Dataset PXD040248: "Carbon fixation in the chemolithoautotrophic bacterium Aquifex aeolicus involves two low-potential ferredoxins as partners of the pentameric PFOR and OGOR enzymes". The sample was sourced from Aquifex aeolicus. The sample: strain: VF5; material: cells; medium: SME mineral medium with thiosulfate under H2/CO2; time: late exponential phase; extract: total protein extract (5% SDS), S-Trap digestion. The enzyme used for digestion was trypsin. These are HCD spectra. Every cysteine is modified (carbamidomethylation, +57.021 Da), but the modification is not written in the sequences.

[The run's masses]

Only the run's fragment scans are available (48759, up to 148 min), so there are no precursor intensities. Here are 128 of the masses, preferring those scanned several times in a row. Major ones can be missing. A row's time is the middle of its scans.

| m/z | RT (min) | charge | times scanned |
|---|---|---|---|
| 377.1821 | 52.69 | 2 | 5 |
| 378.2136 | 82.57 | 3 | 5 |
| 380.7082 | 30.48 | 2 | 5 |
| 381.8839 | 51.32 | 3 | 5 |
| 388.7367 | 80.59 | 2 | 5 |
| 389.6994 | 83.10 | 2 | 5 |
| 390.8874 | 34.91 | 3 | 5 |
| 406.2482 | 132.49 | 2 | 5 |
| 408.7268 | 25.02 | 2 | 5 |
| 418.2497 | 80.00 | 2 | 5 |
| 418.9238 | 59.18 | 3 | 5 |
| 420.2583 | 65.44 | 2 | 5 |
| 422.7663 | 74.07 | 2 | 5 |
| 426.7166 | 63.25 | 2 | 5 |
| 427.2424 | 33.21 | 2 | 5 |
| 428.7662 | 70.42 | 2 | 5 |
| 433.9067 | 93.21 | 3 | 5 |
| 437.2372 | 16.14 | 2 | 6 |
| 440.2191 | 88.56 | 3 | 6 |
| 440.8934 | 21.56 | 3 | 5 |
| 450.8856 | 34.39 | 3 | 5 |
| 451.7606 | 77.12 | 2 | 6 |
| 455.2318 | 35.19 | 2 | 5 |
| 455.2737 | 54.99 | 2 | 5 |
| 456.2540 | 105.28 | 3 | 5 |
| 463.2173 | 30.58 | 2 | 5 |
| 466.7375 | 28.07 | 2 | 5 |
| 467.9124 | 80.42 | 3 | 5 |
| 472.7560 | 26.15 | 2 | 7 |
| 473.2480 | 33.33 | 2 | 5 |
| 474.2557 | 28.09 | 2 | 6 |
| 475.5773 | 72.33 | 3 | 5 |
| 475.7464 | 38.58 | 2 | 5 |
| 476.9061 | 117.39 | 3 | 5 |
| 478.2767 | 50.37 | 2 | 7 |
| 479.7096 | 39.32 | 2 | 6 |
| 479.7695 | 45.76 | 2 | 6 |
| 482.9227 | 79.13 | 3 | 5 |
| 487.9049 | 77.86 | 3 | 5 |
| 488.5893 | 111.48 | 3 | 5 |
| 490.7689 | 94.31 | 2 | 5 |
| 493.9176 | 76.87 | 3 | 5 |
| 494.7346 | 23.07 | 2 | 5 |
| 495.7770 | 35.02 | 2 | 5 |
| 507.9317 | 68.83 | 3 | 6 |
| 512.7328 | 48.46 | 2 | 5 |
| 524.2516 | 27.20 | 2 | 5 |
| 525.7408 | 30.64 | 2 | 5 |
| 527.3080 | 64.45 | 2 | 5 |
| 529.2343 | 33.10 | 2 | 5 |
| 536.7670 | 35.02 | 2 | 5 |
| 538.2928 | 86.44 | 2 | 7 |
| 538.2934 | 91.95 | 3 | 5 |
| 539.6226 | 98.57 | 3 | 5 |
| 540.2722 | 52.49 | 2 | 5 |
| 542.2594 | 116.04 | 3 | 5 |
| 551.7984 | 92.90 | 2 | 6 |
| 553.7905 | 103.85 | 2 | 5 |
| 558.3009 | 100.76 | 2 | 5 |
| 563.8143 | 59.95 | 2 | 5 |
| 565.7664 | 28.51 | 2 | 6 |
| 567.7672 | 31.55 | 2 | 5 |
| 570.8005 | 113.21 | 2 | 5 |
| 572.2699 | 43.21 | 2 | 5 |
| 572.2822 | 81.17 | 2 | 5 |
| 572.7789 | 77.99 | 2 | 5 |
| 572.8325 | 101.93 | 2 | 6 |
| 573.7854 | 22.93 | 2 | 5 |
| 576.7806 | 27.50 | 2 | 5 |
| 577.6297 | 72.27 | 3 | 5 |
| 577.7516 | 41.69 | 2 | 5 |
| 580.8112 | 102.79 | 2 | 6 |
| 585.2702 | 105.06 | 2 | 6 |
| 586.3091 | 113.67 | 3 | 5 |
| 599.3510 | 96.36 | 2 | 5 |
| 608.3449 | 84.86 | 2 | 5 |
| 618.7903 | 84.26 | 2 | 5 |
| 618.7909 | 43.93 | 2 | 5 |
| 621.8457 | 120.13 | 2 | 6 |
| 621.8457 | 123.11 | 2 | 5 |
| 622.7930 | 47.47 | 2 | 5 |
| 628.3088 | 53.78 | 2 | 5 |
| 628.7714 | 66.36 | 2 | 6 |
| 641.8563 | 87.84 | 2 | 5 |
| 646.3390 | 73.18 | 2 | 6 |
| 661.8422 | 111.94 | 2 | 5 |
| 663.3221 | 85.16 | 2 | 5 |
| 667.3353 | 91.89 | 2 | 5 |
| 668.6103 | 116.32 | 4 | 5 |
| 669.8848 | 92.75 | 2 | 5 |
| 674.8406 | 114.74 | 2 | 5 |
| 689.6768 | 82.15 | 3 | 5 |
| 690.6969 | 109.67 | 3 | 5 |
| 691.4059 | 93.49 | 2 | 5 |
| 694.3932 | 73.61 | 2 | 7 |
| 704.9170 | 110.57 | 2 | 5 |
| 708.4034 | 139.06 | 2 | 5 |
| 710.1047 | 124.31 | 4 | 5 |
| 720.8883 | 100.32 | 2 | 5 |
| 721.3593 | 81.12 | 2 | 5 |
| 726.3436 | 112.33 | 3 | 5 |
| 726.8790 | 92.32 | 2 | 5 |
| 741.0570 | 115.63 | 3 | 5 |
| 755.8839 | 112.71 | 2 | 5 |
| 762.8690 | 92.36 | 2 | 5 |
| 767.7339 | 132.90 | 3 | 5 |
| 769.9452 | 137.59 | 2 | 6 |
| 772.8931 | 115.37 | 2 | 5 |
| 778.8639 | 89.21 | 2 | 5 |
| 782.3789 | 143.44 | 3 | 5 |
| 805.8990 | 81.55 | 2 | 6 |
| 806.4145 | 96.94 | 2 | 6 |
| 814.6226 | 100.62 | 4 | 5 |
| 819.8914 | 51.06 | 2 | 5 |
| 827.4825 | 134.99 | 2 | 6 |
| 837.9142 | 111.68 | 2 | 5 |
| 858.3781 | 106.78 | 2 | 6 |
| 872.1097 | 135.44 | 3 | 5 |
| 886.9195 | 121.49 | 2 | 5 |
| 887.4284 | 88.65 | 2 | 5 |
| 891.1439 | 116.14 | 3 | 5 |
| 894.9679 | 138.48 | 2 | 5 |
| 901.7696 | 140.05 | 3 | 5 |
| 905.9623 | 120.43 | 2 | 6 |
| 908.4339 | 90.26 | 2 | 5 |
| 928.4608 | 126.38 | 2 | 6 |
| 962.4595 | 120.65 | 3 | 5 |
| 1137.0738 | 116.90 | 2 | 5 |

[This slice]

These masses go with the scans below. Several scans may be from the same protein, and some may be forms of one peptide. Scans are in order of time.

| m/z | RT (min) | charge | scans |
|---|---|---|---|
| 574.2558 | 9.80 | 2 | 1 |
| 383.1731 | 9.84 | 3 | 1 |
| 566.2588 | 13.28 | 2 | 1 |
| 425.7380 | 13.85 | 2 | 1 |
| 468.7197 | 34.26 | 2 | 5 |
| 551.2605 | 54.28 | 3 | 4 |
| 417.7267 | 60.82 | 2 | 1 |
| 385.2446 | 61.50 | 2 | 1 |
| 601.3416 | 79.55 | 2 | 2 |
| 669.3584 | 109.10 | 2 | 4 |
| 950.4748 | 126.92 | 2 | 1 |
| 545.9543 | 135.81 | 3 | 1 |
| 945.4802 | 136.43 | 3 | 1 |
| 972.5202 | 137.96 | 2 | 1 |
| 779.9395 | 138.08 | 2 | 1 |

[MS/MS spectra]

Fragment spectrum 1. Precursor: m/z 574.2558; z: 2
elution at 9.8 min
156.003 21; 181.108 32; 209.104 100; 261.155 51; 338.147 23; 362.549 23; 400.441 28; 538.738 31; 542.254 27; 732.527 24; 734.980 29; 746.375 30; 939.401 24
Peptide call: AHEM(+15.99)SSIDNK
Confidence in the match: 90%
Source protein: Bifunctional NAD(P)H-hydrate repair enzyme Nnr (nnr, O67377)
Fragment ions:
m/z 181.11: a2
m/z 209.10: b2
m/z 261.16: y2
m/z 338.15: b3
m/z 538.74: y9^2+
m/z 542.25: precursor-CH4SO^2+
m/z 939.40: y8

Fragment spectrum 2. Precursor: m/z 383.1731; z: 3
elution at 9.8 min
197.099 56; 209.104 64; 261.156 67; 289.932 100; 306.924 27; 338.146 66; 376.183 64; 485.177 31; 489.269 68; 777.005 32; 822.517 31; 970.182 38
Same neutral mass as scan 1, in a different charge state and at about the same time. Recurring here: that scan's b2, b3 and y2.
Peptide call: AHEM(+15.99)SSIDNK
Confidence in the match: 99%
Source protein: Bifunctional NAD(P)H-hydrate repair enzyme Nnr (nnr, O67377)
Fragment ions:
m/z 209.10: b2
m/z 261.16: y2
m/z 338.15: b3
m/z 376.18: y3
m/z 485.18: b4
m/z 489.27: y4

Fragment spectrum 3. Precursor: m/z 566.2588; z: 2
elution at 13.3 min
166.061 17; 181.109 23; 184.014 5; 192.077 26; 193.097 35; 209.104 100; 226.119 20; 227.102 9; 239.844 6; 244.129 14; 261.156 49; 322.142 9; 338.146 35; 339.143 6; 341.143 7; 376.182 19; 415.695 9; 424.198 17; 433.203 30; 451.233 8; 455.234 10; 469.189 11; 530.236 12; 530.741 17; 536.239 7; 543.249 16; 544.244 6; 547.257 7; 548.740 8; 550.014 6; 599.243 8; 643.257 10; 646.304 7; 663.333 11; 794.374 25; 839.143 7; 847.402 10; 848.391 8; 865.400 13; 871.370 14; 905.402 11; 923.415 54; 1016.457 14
Relative to scan 1, this peptide measures about 15.99 Da lighter. Shared peaks include that scan's b2, b3 and y2. Shifted by that mass, divided by the ion's charge: scan 1's y8 to 923.42, y9^2+ to 530.74.
Peptide call: AHEMSSIDNK
Confidence in the match: 99%
Source protein: Bifunctional NAD(P)H-hydrate repair enzyme Nnr (nnr, O67377)
Fragment ions:
m/z 181.11: a2
m/z 209.10: b2
m/z 244.13: y2-NH3
m/z 261.16: y2
m/z 338.15: b3
m/z 376.18: y3
m/z 469.19: b4
m/z 530.74: y9^2+
m/z 643.26: b6
m/z 646.30: y6-NH3
m/z 663.33: y6
m/z 794.37: y7
m/z 871.37: b8
m/z 905.40: y8-H2O
m/z 923.42: y8

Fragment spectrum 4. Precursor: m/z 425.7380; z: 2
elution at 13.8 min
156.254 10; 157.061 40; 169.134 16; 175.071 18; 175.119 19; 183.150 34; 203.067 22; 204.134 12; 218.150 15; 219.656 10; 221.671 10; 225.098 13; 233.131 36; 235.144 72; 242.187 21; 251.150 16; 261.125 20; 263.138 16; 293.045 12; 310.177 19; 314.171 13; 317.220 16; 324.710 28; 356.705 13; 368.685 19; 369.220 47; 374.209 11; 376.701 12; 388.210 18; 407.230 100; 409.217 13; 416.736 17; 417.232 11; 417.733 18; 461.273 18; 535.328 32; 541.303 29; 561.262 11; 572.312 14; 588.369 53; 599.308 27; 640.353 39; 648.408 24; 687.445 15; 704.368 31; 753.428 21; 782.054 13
Peptide call: SDLKPYK
Confidence in the match: 99%
Source protein: Bifunctional NAD(P)H-hydrate repair enzyme Nnr (nnr, O67377)
Fragment ions:
m/z 175.07: a2
m/z 203.07: b2
m/z 310.18: y2
m/z 324.71: y5^2+
m/z 407.23: y3
m/z 416.74: precursor-H2O^2+
m/z 417.23: precursor-NH3^2+
m/z 535.33: y4
m/z 541.30: b5
m/z 648.41: y5
m/z 704.37: b6

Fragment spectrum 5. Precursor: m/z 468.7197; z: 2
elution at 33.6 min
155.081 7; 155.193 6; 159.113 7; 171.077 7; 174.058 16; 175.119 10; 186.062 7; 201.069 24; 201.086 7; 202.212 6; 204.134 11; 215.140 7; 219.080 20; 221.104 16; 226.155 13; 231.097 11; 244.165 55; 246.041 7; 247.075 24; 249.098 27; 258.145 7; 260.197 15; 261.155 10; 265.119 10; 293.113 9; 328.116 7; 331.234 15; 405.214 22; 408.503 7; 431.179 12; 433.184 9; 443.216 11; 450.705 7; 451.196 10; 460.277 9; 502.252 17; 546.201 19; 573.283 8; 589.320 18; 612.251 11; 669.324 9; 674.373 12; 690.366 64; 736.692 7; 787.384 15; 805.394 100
Peptide call: MDTEEALK
Confidence in the match: 99%
Source protein: Bifunctional NAD(P)H-hydrate repair enzyme Nnr (nnr, O67377)
Fragment ions:
m/z 219.08: a2
m/z 247.08: b2
m/z 260.20: y2
m/z 331.23: y3
m/z 431.18: internal-TEEA
m/z 443.22: internal-EEAL
m/z 460.28: y4
m/z 589.32: y5
m/z 690.37: y6
m/z 787.38: y7-H2O
m/z 805.39: y7

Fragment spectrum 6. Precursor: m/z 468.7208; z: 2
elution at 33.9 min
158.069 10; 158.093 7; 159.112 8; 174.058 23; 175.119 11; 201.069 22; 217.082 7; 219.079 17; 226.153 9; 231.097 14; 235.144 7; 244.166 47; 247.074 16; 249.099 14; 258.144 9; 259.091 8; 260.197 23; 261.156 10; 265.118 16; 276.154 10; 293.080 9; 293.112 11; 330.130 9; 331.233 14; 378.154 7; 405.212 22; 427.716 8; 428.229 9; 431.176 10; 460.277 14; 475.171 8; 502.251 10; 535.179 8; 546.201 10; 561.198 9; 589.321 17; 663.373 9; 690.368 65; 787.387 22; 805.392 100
The same precursor as scan 5 and at about the same time. The peaks in common include scan 5's b2, y2, y3, y4, y5, y6 and y7.
Peptide call: MDTEEALK
Confidence in the match: 99%
Source protein: Bifunctional NAD(P)H-hydrate repair enzyme Nnr (nnr, O67377)
Fragment ions:
m/z 217.08: internal-DT
m/z 219.08: a2
m/z 231.10: internal-TE
m/z 247.07: b2
m/z 259.09: internal-EE
m/z 260.20: y2
m/z 330.13: internal-EEA
m/z 331.23: y3
m/z 431.18: internal-TEEA
m/z 460.28: y4
m/z 475.17: internal-DTEE
m/z 589.32: y5
m/z 690.37: y6
m/z 787.39: y7-H2O
m/z 805.39: y7

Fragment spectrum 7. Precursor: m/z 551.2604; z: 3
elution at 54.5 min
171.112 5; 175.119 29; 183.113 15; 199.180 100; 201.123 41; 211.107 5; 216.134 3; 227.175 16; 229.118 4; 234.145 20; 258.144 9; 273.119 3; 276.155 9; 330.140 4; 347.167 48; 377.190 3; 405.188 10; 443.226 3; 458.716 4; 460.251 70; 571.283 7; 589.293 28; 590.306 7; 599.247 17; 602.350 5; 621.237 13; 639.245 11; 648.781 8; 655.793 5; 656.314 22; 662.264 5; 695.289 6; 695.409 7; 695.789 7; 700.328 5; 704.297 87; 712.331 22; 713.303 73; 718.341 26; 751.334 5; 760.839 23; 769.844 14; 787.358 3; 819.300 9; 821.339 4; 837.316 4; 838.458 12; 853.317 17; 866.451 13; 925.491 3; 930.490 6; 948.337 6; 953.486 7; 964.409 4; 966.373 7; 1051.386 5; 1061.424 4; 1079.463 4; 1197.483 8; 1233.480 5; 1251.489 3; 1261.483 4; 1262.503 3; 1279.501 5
Peptide call: none found

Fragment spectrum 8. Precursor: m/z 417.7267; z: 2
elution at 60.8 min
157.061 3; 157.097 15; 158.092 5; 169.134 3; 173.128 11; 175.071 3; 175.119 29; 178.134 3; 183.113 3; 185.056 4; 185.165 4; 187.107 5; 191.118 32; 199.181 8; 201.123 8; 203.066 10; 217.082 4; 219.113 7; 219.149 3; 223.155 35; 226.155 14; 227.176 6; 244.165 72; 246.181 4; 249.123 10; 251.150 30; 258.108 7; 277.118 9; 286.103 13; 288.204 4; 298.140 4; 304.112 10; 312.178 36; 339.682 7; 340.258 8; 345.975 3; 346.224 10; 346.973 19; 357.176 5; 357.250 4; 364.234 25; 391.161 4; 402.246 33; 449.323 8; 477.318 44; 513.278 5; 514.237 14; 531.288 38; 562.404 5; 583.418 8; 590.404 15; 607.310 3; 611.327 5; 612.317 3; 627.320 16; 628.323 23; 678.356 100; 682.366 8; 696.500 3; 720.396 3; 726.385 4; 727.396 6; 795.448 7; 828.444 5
Peptide call: GVFENIR
Confidence in the match: 99%
Source protein: Bifunctional NAD(P)H-hydrate repair enzyme Nnr (nnr, O67377)
Fragment ions:
m/z 157.10: b2
m/z 158.09: y1-NH3
m/z 175.12: y1
m/z 288.20: y2
m/z 339.68: y5^2+
m/z 357.18: internal-ENI
m/z 391.16: internal-FEN
m/z 402.25: y3
m/z 513.28: y4-H2O
m/z 531.29: y4
m/z 678.36: y5

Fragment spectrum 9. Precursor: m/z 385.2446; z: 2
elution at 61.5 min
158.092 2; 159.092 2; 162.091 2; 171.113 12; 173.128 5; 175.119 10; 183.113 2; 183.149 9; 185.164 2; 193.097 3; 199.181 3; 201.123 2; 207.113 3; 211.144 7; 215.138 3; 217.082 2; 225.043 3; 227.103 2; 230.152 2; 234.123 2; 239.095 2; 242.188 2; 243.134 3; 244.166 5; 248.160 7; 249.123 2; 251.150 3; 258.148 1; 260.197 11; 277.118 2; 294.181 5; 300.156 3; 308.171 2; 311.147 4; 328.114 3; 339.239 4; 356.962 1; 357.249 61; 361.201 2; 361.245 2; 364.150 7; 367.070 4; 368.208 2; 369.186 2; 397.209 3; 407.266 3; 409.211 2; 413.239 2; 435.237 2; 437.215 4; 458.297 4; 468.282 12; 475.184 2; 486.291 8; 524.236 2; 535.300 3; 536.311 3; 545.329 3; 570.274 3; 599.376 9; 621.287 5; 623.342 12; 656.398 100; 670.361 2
Peptide call: IGIEPLK
Confidence in the match: 99%
Source protein: Bifunctional NAD(P)H-hydrate repair enzyme Nnr (nnr, O67377)
Fragment ions:
m/z 171.11: b2
m/z 183.15: internal-PL-CO
m/z 211.14: internal-PL
m/z 215.14: internal-IE-CO
m/z 227.10: internal-EP
m/z 242.19: y2-H2O
m/z 243.13: internal-IE
m/z 260.20: y2
m/z 300.16: internal-GIE
m/z 339.24: y3-H2O
m/z 357.25: y3
m/z 397.21: internal-GIEP
m/z 413.24: b4
m/z 468.28: y4-H2O
m/z 486.29: y4
m/z 599.38: y5
m/z 656.40: y6

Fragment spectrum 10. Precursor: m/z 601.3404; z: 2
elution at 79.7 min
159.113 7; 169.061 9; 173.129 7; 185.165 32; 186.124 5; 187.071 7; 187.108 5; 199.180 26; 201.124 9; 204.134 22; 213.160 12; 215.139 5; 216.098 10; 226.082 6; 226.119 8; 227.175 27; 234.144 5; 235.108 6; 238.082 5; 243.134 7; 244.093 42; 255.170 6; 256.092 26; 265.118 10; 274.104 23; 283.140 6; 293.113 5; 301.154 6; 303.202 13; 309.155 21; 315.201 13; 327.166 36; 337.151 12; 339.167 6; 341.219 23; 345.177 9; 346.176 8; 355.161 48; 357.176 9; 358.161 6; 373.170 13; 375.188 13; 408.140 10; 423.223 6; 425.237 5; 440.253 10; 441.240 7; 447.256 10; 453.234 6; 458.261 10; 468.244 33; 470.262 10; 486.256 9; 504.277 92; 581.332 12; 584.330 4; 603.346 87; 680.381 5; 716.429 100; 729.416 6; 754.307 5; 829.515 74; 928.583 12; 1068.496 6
Peptide call: EGSVLLVGGSVGK
Confidence in the match: 99%
Source protein: Bifunctional NAD(P)H-hydrate repair enzyme Nnr (nnr, O67377)
Fragment ions:
m/z 169.06: b2-H2O
m/z 185.17: internal-VL-CO
m/z 186.12: y2-H2O
m/z 187.07: b2
m/z 187.11: y2-NH3
m/z 199.18: internal-LL-CO
m/z 204.13: y2
m/z 213.16: internal-VL
m/z 227.18: internal-LL
m/z 256.09: b3-H2O
m/z 274.10: b3
m/z 303.20: y3
m/z 345.18: a4
m/z 355.16: b4-H2O
m/z 373.17: b4
m/z 447.26: y5
m/z 458.26: a5
m/z 468.24: b5-H2O
m/z 486.26: b5
m/z 504.28: y6
m/z 581.33: b6-H2O
m/z 603.35: y7
m/z 716.43: y8
m/z 829.52: y9
m/z 928.58: y10

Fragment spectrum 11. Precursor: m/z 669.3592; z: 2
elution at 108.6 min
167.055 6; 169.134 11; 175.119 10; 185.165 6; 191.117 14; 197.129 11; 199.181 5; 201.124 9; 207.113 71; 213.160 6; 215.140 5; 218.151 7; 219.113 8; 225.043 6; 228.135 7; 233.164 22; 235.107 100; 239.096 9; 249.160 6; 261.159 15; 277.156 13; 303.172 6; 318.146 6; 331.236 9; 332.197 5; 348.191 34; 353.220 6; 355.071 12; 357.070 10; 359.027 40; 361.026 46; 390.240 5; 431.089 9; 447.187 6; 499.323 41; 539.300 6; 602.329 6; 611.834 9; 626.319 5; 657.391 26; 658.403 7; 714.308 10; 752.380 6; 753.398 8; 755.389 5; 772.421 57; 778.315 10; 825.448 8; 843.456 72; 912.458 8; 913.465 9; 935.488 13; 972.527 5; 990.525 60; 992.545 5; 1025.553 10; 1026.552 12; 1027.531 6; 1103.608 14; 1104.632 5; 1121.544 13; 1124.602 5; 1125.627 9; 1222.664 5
Peptide call: AYLFADGTPALAK
Confidence in the match: 99%
Source protein: Bifunctional NAD(P)H-hydrate repair enzyme Nnr (nnr, O67377)
Fragment ions:
m/z 191.12: internal-FA-CO
m/z 201.12: y2-NH3
m/z 207.11: a2
m/z 218.15: y2
m/z 219.11: internal-FA
m/z 233.16: internal-LF-CO
m/z 235.11: b2
m/z 249.16: internal-YL-CO
m/z 261.16: internal-LF
m/z 277.16: internal-YL
m/z 331.24: y3
m/z 332.20: internal-LFA
m/z 348.19: b3
m/z 353.22: internal-PALA
m/z 499.32: y5
m/z 657.39: y7
m/z 755.39: y8-NH3
m/z 772.42: y8
m/z 825.45: y9-H2O
m/z 843.46: y9
m/z 990.53: y10
m/z 1103.61: y11

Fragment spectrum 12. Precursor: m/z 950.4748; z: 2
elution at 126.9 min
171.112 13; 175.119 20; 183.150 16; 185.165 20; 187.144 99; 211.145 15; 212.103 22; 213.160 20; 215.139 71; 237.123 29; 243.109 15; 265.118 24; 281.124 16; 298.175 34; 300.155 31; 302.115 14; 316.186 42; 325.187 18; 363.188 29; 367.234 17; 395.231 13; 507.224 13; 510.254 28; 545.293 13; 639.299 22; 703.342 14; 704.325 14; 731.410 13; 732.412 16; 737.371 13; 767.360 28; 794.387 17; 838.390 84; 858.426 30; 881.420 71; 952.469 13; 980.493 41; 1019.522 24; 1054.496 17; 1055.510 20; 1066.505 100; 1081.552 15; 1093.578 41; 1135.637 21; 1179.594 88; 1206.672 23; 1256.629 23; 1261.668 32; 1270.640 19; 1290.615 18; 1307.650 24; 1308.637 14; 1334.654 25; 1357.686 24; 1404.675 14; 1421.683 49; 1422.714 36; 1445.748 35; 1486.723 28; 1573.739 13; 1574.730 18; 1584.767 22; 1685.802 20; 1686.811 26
Peptide call: TITYNQIDIAQEFSEK
Confidence in the match: 99%
Source protein: Bifunctional NAD(P)H-hydrate repair enzyme Nnr (nnr, O67377)
Fragment ions:
m/z 187.14: a2
m/z 215.14: b2
m/z 237.12: internal-TY-CO
m/z 243.11: internal-NQ
m/z 265.12: internal-TY
m/z 298.18: b3-H2O
m/z 316.19: b3
m/z 363.19: y3
m/z 510.25: y4
m/z 639.30: y5
m/z 703.34: b6-H2O
m/z 704.33: b6-NH3
m/z 767.36: y6
m/z 838.39: y7
m/z 1066.51: y9
m/z 1179.59: y10
m/z 1290.62: y11-NH3
m/z 1307.65: y11
m/z 1404.68: y12-NH3
m/z 1421.68: y12
m/z 1584.77: y13
m/z 1685.80: y14
m/z 1686.81: y14 isotope
Probably mixed in: ELGIETYLVSGSESSTVK, charge 2, m/z 949.98; its peaks: b3 300.16, y7 737.37, y8 794.39, y9 881.42, y10 980.49, y11 1093.58, y12 1256.63, y13 1357.69, y14 1486.72

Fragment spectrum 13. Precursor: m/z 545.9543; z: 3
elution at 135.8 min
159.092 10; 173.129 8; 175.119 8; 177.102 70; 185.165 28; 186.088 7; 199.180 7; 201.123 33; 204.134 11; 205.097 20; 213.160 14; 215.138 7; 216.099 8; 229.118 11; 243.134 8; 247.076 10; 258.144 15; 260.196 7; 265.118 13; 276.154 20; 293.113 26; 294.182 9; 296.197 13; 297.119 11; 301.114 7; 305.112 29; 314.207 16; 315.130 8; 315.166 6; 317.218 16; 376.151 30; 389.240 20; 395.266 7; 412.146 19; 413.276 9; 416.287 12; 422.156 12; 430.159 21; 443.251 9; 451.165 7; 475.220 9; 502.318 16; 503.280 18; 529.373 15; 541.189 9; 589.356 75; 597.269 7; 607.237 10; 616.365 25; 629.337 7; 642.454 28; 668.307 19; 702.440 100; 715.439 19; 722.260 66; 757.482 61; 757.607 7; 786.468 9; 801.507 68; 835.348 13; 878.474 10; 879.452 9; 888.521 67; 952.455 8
Peptide call: YEEGQDIVISLLEK
Confidence in the match: 99%
Source protein: Bifunctional NAD(P)H-hydrate repair enzyme Nnr (nnr, O67377)
Fragment ions:
m/z 258.14: y2-H2O
m/z 265.12: a2
m/z 276.15: y2
m/z 293.11: b2
m/z 296.20: internal-ISL-H2O
m/z 297.12: internal-EGQ-H2O
m/z 301.11: internal-GQD
m/z 314.21: internal-ISL
m/z 315.13: internal-EGQ
m/z 389.24: y3
m/z 413.28: internal-IVIS
m/z 422.16: b3
m/z 430.16: internal-EGQD
m/z 443.25: internal-SLLE
m/z 502.32: y4
m/z 589.36: y5
m/z 607.24: b5
m/z 702.44: y6
m/z 722.26: b6
m/z 801.51: y7
m/z 835.35: b7
Probably mixed in: GFMDIIVGIK, charge 2, m/z 546.81; its peaks: b2 205.10, y2 260.20, y3 317.22, y4 416.29, b4 451.17, y5 529.37, y6 642.45, y7 757.48, y8 888.52

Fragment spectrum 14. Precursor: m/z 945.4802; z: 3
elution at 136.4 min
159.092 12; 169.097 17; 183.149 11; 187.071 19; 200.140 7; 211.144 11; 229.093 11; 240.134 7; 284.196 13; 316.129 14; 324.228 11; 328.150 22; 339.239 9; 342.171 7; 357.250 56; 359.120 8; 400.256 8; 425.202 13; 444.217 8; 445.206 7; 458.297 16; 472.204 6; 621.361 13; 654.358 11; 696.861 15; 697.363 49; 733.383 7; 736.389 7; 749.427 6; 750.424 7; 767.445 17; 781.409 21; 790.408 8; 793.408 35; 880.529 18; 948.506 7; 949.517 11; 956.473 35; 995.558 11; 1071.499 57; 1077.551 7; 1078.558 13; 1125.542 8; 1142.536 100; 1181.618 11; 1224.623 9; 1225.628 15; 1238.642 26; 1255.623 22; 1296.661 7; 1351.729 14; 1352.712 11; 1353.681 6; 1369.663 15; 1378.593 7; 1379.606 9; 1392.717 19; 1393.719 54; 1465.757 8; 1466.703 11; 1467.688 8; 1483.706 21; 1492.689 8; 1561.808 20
Peptide call: WEKPILIDADGINNLADYGDYTPLK
Confidence in the match: 99%
Source protein: Bifunctional NAD(P)H-hydrate repair enzyme Nnr (nnr, O67377)
Fragment ions:
m/z 159.09: imm. W
m/z 183.15: internal-PI-CO
m/z 187.07: internal-DA
m/z 211.14: internal-PI
m/z 229.09: internal-NN
m/z 316.13: b2
m/z 324.23: internal-PIL
m/z 339.24: y3-H2O
m/z 357.25: y3
m/z 359.12: internal-DADG
m/z 458.30: y4
m/z 621.36: y5
m/z 654.36: b5
m/z 733.38: b13^2+
m/z 736.39: y6
m/z 749.43: b6-H2O
m/z 750.42: b6-NH3
m/z 767.45: b6
m/z 781.41: b14-H2O^2+
m/z 790.41: b14^2+
m/z 793.41: y7
m/z 880.53: b7
m/z 956.47: y8
m/z 995.56: b8
m/z 1071.50: y9
m/z 1142.54: y10
m/z 1181.62: b10
m/z 1238.64: b11
m/z 1255.62: y11
m/z 1351.73: b12
m/z 1369.66: y12
m/z 1465.76: b13
m/z 1483.71: y13
m/z 1561.81: b14-H2O

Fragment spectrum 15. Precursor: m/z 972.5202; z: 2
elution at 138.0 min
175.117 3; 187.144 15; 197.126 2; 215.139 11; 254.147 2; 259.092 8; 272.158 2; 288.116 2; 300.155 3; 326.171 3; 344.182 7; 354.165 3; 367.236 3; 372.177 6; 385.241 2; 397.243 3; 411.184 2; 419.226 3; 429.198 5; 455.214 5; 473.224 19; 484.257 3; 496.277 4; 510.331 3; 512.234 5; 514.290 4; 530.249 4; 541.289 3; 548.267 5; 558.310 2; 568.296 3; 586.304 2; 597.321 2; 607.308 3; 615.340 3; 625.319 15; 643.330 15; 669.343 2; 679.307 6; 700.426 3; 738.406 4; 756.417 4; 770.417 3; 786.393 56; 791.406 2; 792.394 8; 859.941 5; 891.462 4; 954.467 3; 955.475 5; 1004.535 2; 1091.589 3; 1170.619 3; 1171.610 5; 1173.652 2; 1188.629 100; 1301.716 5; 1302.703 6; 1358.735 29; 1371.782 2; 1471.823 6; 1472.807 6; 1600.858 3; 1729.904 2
Peptide call: TIEEIGIPSLVLMENASK
Confidence in the match: 99%
Source protein: Bifunctional NAD(P)H-hydrate repair enzyme Nnr (nnr, O67377)
Fragment ions:
m/z 187.14: a2
m/z 197.13: b2-H2O
m/z 215.14: b2
m/z 259.09: internal-EE
m/z 300.16: internal-EIG
m/z 326.17: b3-H2O
m/z 344.18: b3
m/z 354.17: internal-IEE-H2O
m/z 372.18: internal-IEE
m/z 397.24: internal-PSLV
m/z 419.23: y4
m/z 429.20: internal-EEIG
m/z 455.21: b4-H2O
m/z 473.22: b4
m/z 510.33: internal-PSLVL
m/z 548.27: y5
m/z 558.31: a5
m/z 568.30: b5-H2O
m/z 586.30: b5
m/z 625.32: b6-H2O
m/z 643.33: b6
m/z 679.31: y6
m/z 738.41: b7-H2O
m/z 756.42: b7
m/z 792.39: y7
m/z 891.46: y8
m/z 1004.54: y9
m/z 1091.59: y10
m/z 1170.62: y11-H2O
m/z 1171.61: y11-NH3
m/z 1188.63: y11
m/z 1301.72: y12
m/z 1358.74: y13
m/z 1471.82: y14
m/z 1600.86: y15
m/z 1729.90: y16

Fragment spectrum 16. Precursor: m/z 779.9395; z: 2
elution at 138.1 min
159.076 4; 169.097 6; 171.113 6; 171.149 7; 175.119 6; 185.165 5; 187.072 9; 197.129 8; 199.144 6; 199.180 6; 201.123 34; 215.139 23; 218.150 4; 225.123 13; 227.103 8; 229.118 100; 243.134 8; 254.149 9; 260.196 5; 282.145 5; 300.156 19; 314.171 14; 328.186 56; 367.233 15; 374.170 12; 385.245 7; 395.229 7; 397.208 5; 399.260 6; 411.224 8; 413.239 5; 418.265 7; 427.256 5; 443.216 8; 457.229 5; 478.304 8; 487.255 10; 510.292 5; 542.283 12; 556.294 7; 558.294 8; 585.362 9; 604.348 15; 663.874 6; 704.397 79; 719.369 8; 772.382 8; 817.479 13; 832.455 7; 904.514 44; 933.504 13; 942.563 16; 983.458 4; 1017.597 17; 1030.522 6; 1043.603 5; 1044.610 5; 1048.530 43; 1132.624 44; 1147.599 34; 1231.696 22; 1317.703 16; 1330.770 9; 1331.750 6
Peptide call: VEVVDISIPEFLAK
Confidence in the match: 99%
Source protein: Bifunctional NAD(P)H-hydrate repair enzyme Nnr (nnr, O67377)
Fragment ions:
m/z 171.15: internal-VV-CO
m/z 199.14: internal-VV
m/z 201.12: a2
m/z 218.15: y2
m/z 227.10: internal-PE
m/z 229.12: b2
m/z 314.17: internal-VVD
m/z 328.19: b3
m/z 374.17: internal-PEF
m/z 399.26: a4
m/z 427.26: b4
m/z 443.22: internal-EVVD
m/z 478.30: y4
m/z 487.26: internal-IPEF
m/z 542.28: b5
m/z 558.29: internal-PEFLA
m/z 704.40: y6
m/z 817.48: y7
m/z 904.51: y8
m/z 1017.60: y9
m/z 1132.62: y10
m/z 1231.70: y11
m/z 1330.77: y12
Probably mixed in: ELGLVDTLDWGTLK, charge 2, m/z 780.42; its peaks: b2 243.13, y2 260.20, b3 300.16, b4 413.24, y4 418.27, y5 604.35, y6 719.37, y7 832.46, y8 933.50, y9 1048.53, y10 1147.60, y12 1317.70

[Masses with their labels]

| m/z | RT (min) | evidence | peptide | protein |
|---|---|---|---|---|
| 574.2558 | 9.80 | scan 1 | AHEM(+15.99)SSIDNK | nnr |
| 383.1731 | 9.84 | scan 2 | AHEM(+15.99)SSIDNK | nnr |
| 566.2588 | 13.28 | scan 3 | AHEMSSIDNK | nnr |
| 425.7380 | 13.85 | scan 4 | SDLKPYK | nnr |
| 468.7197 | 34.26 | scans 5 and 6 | MDTEEALK | nnr |
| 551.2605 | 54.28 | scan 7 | no label | - |
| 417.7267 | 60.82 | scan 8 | GVFENIR | nnr |
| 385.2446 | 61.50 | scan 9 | IGIEPLK | nnr |
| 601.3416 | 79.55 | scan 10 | EGSVLLVGGSVGK | nnr |
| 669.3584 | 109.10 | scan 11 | AYLFADGTPALAK | nnr |
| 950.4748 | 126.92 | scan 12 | TITYNQIDIAQEFSEK | nnr |
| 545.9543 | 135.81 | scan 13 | YEEGQDIVISLLEK | nnr |
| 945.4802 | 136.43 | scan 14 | WEKPILIDADGINNLADYGDYTPLK | nnr |
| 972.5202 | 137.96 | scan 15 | TIEEIGIPSLVLMENASK | nnr |
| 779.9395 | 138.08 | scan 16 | VEVVDISIPEFLAK | nnr |

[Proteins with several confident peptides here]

- Scans 1, 2, 3, 4, 5, 6, 8, 9, 10, 11, 12, 13, 14, 15 and 16: 12 peptides of Bifunctional NAD(P)H-hydrate repair enzyme Nnr (nnr, O67377). These scans cover residues 6-40, 99-105, 195-208, 218-224, 234-246, 322-360, 385-400, 421-433 and 451-458 of its 499 residues.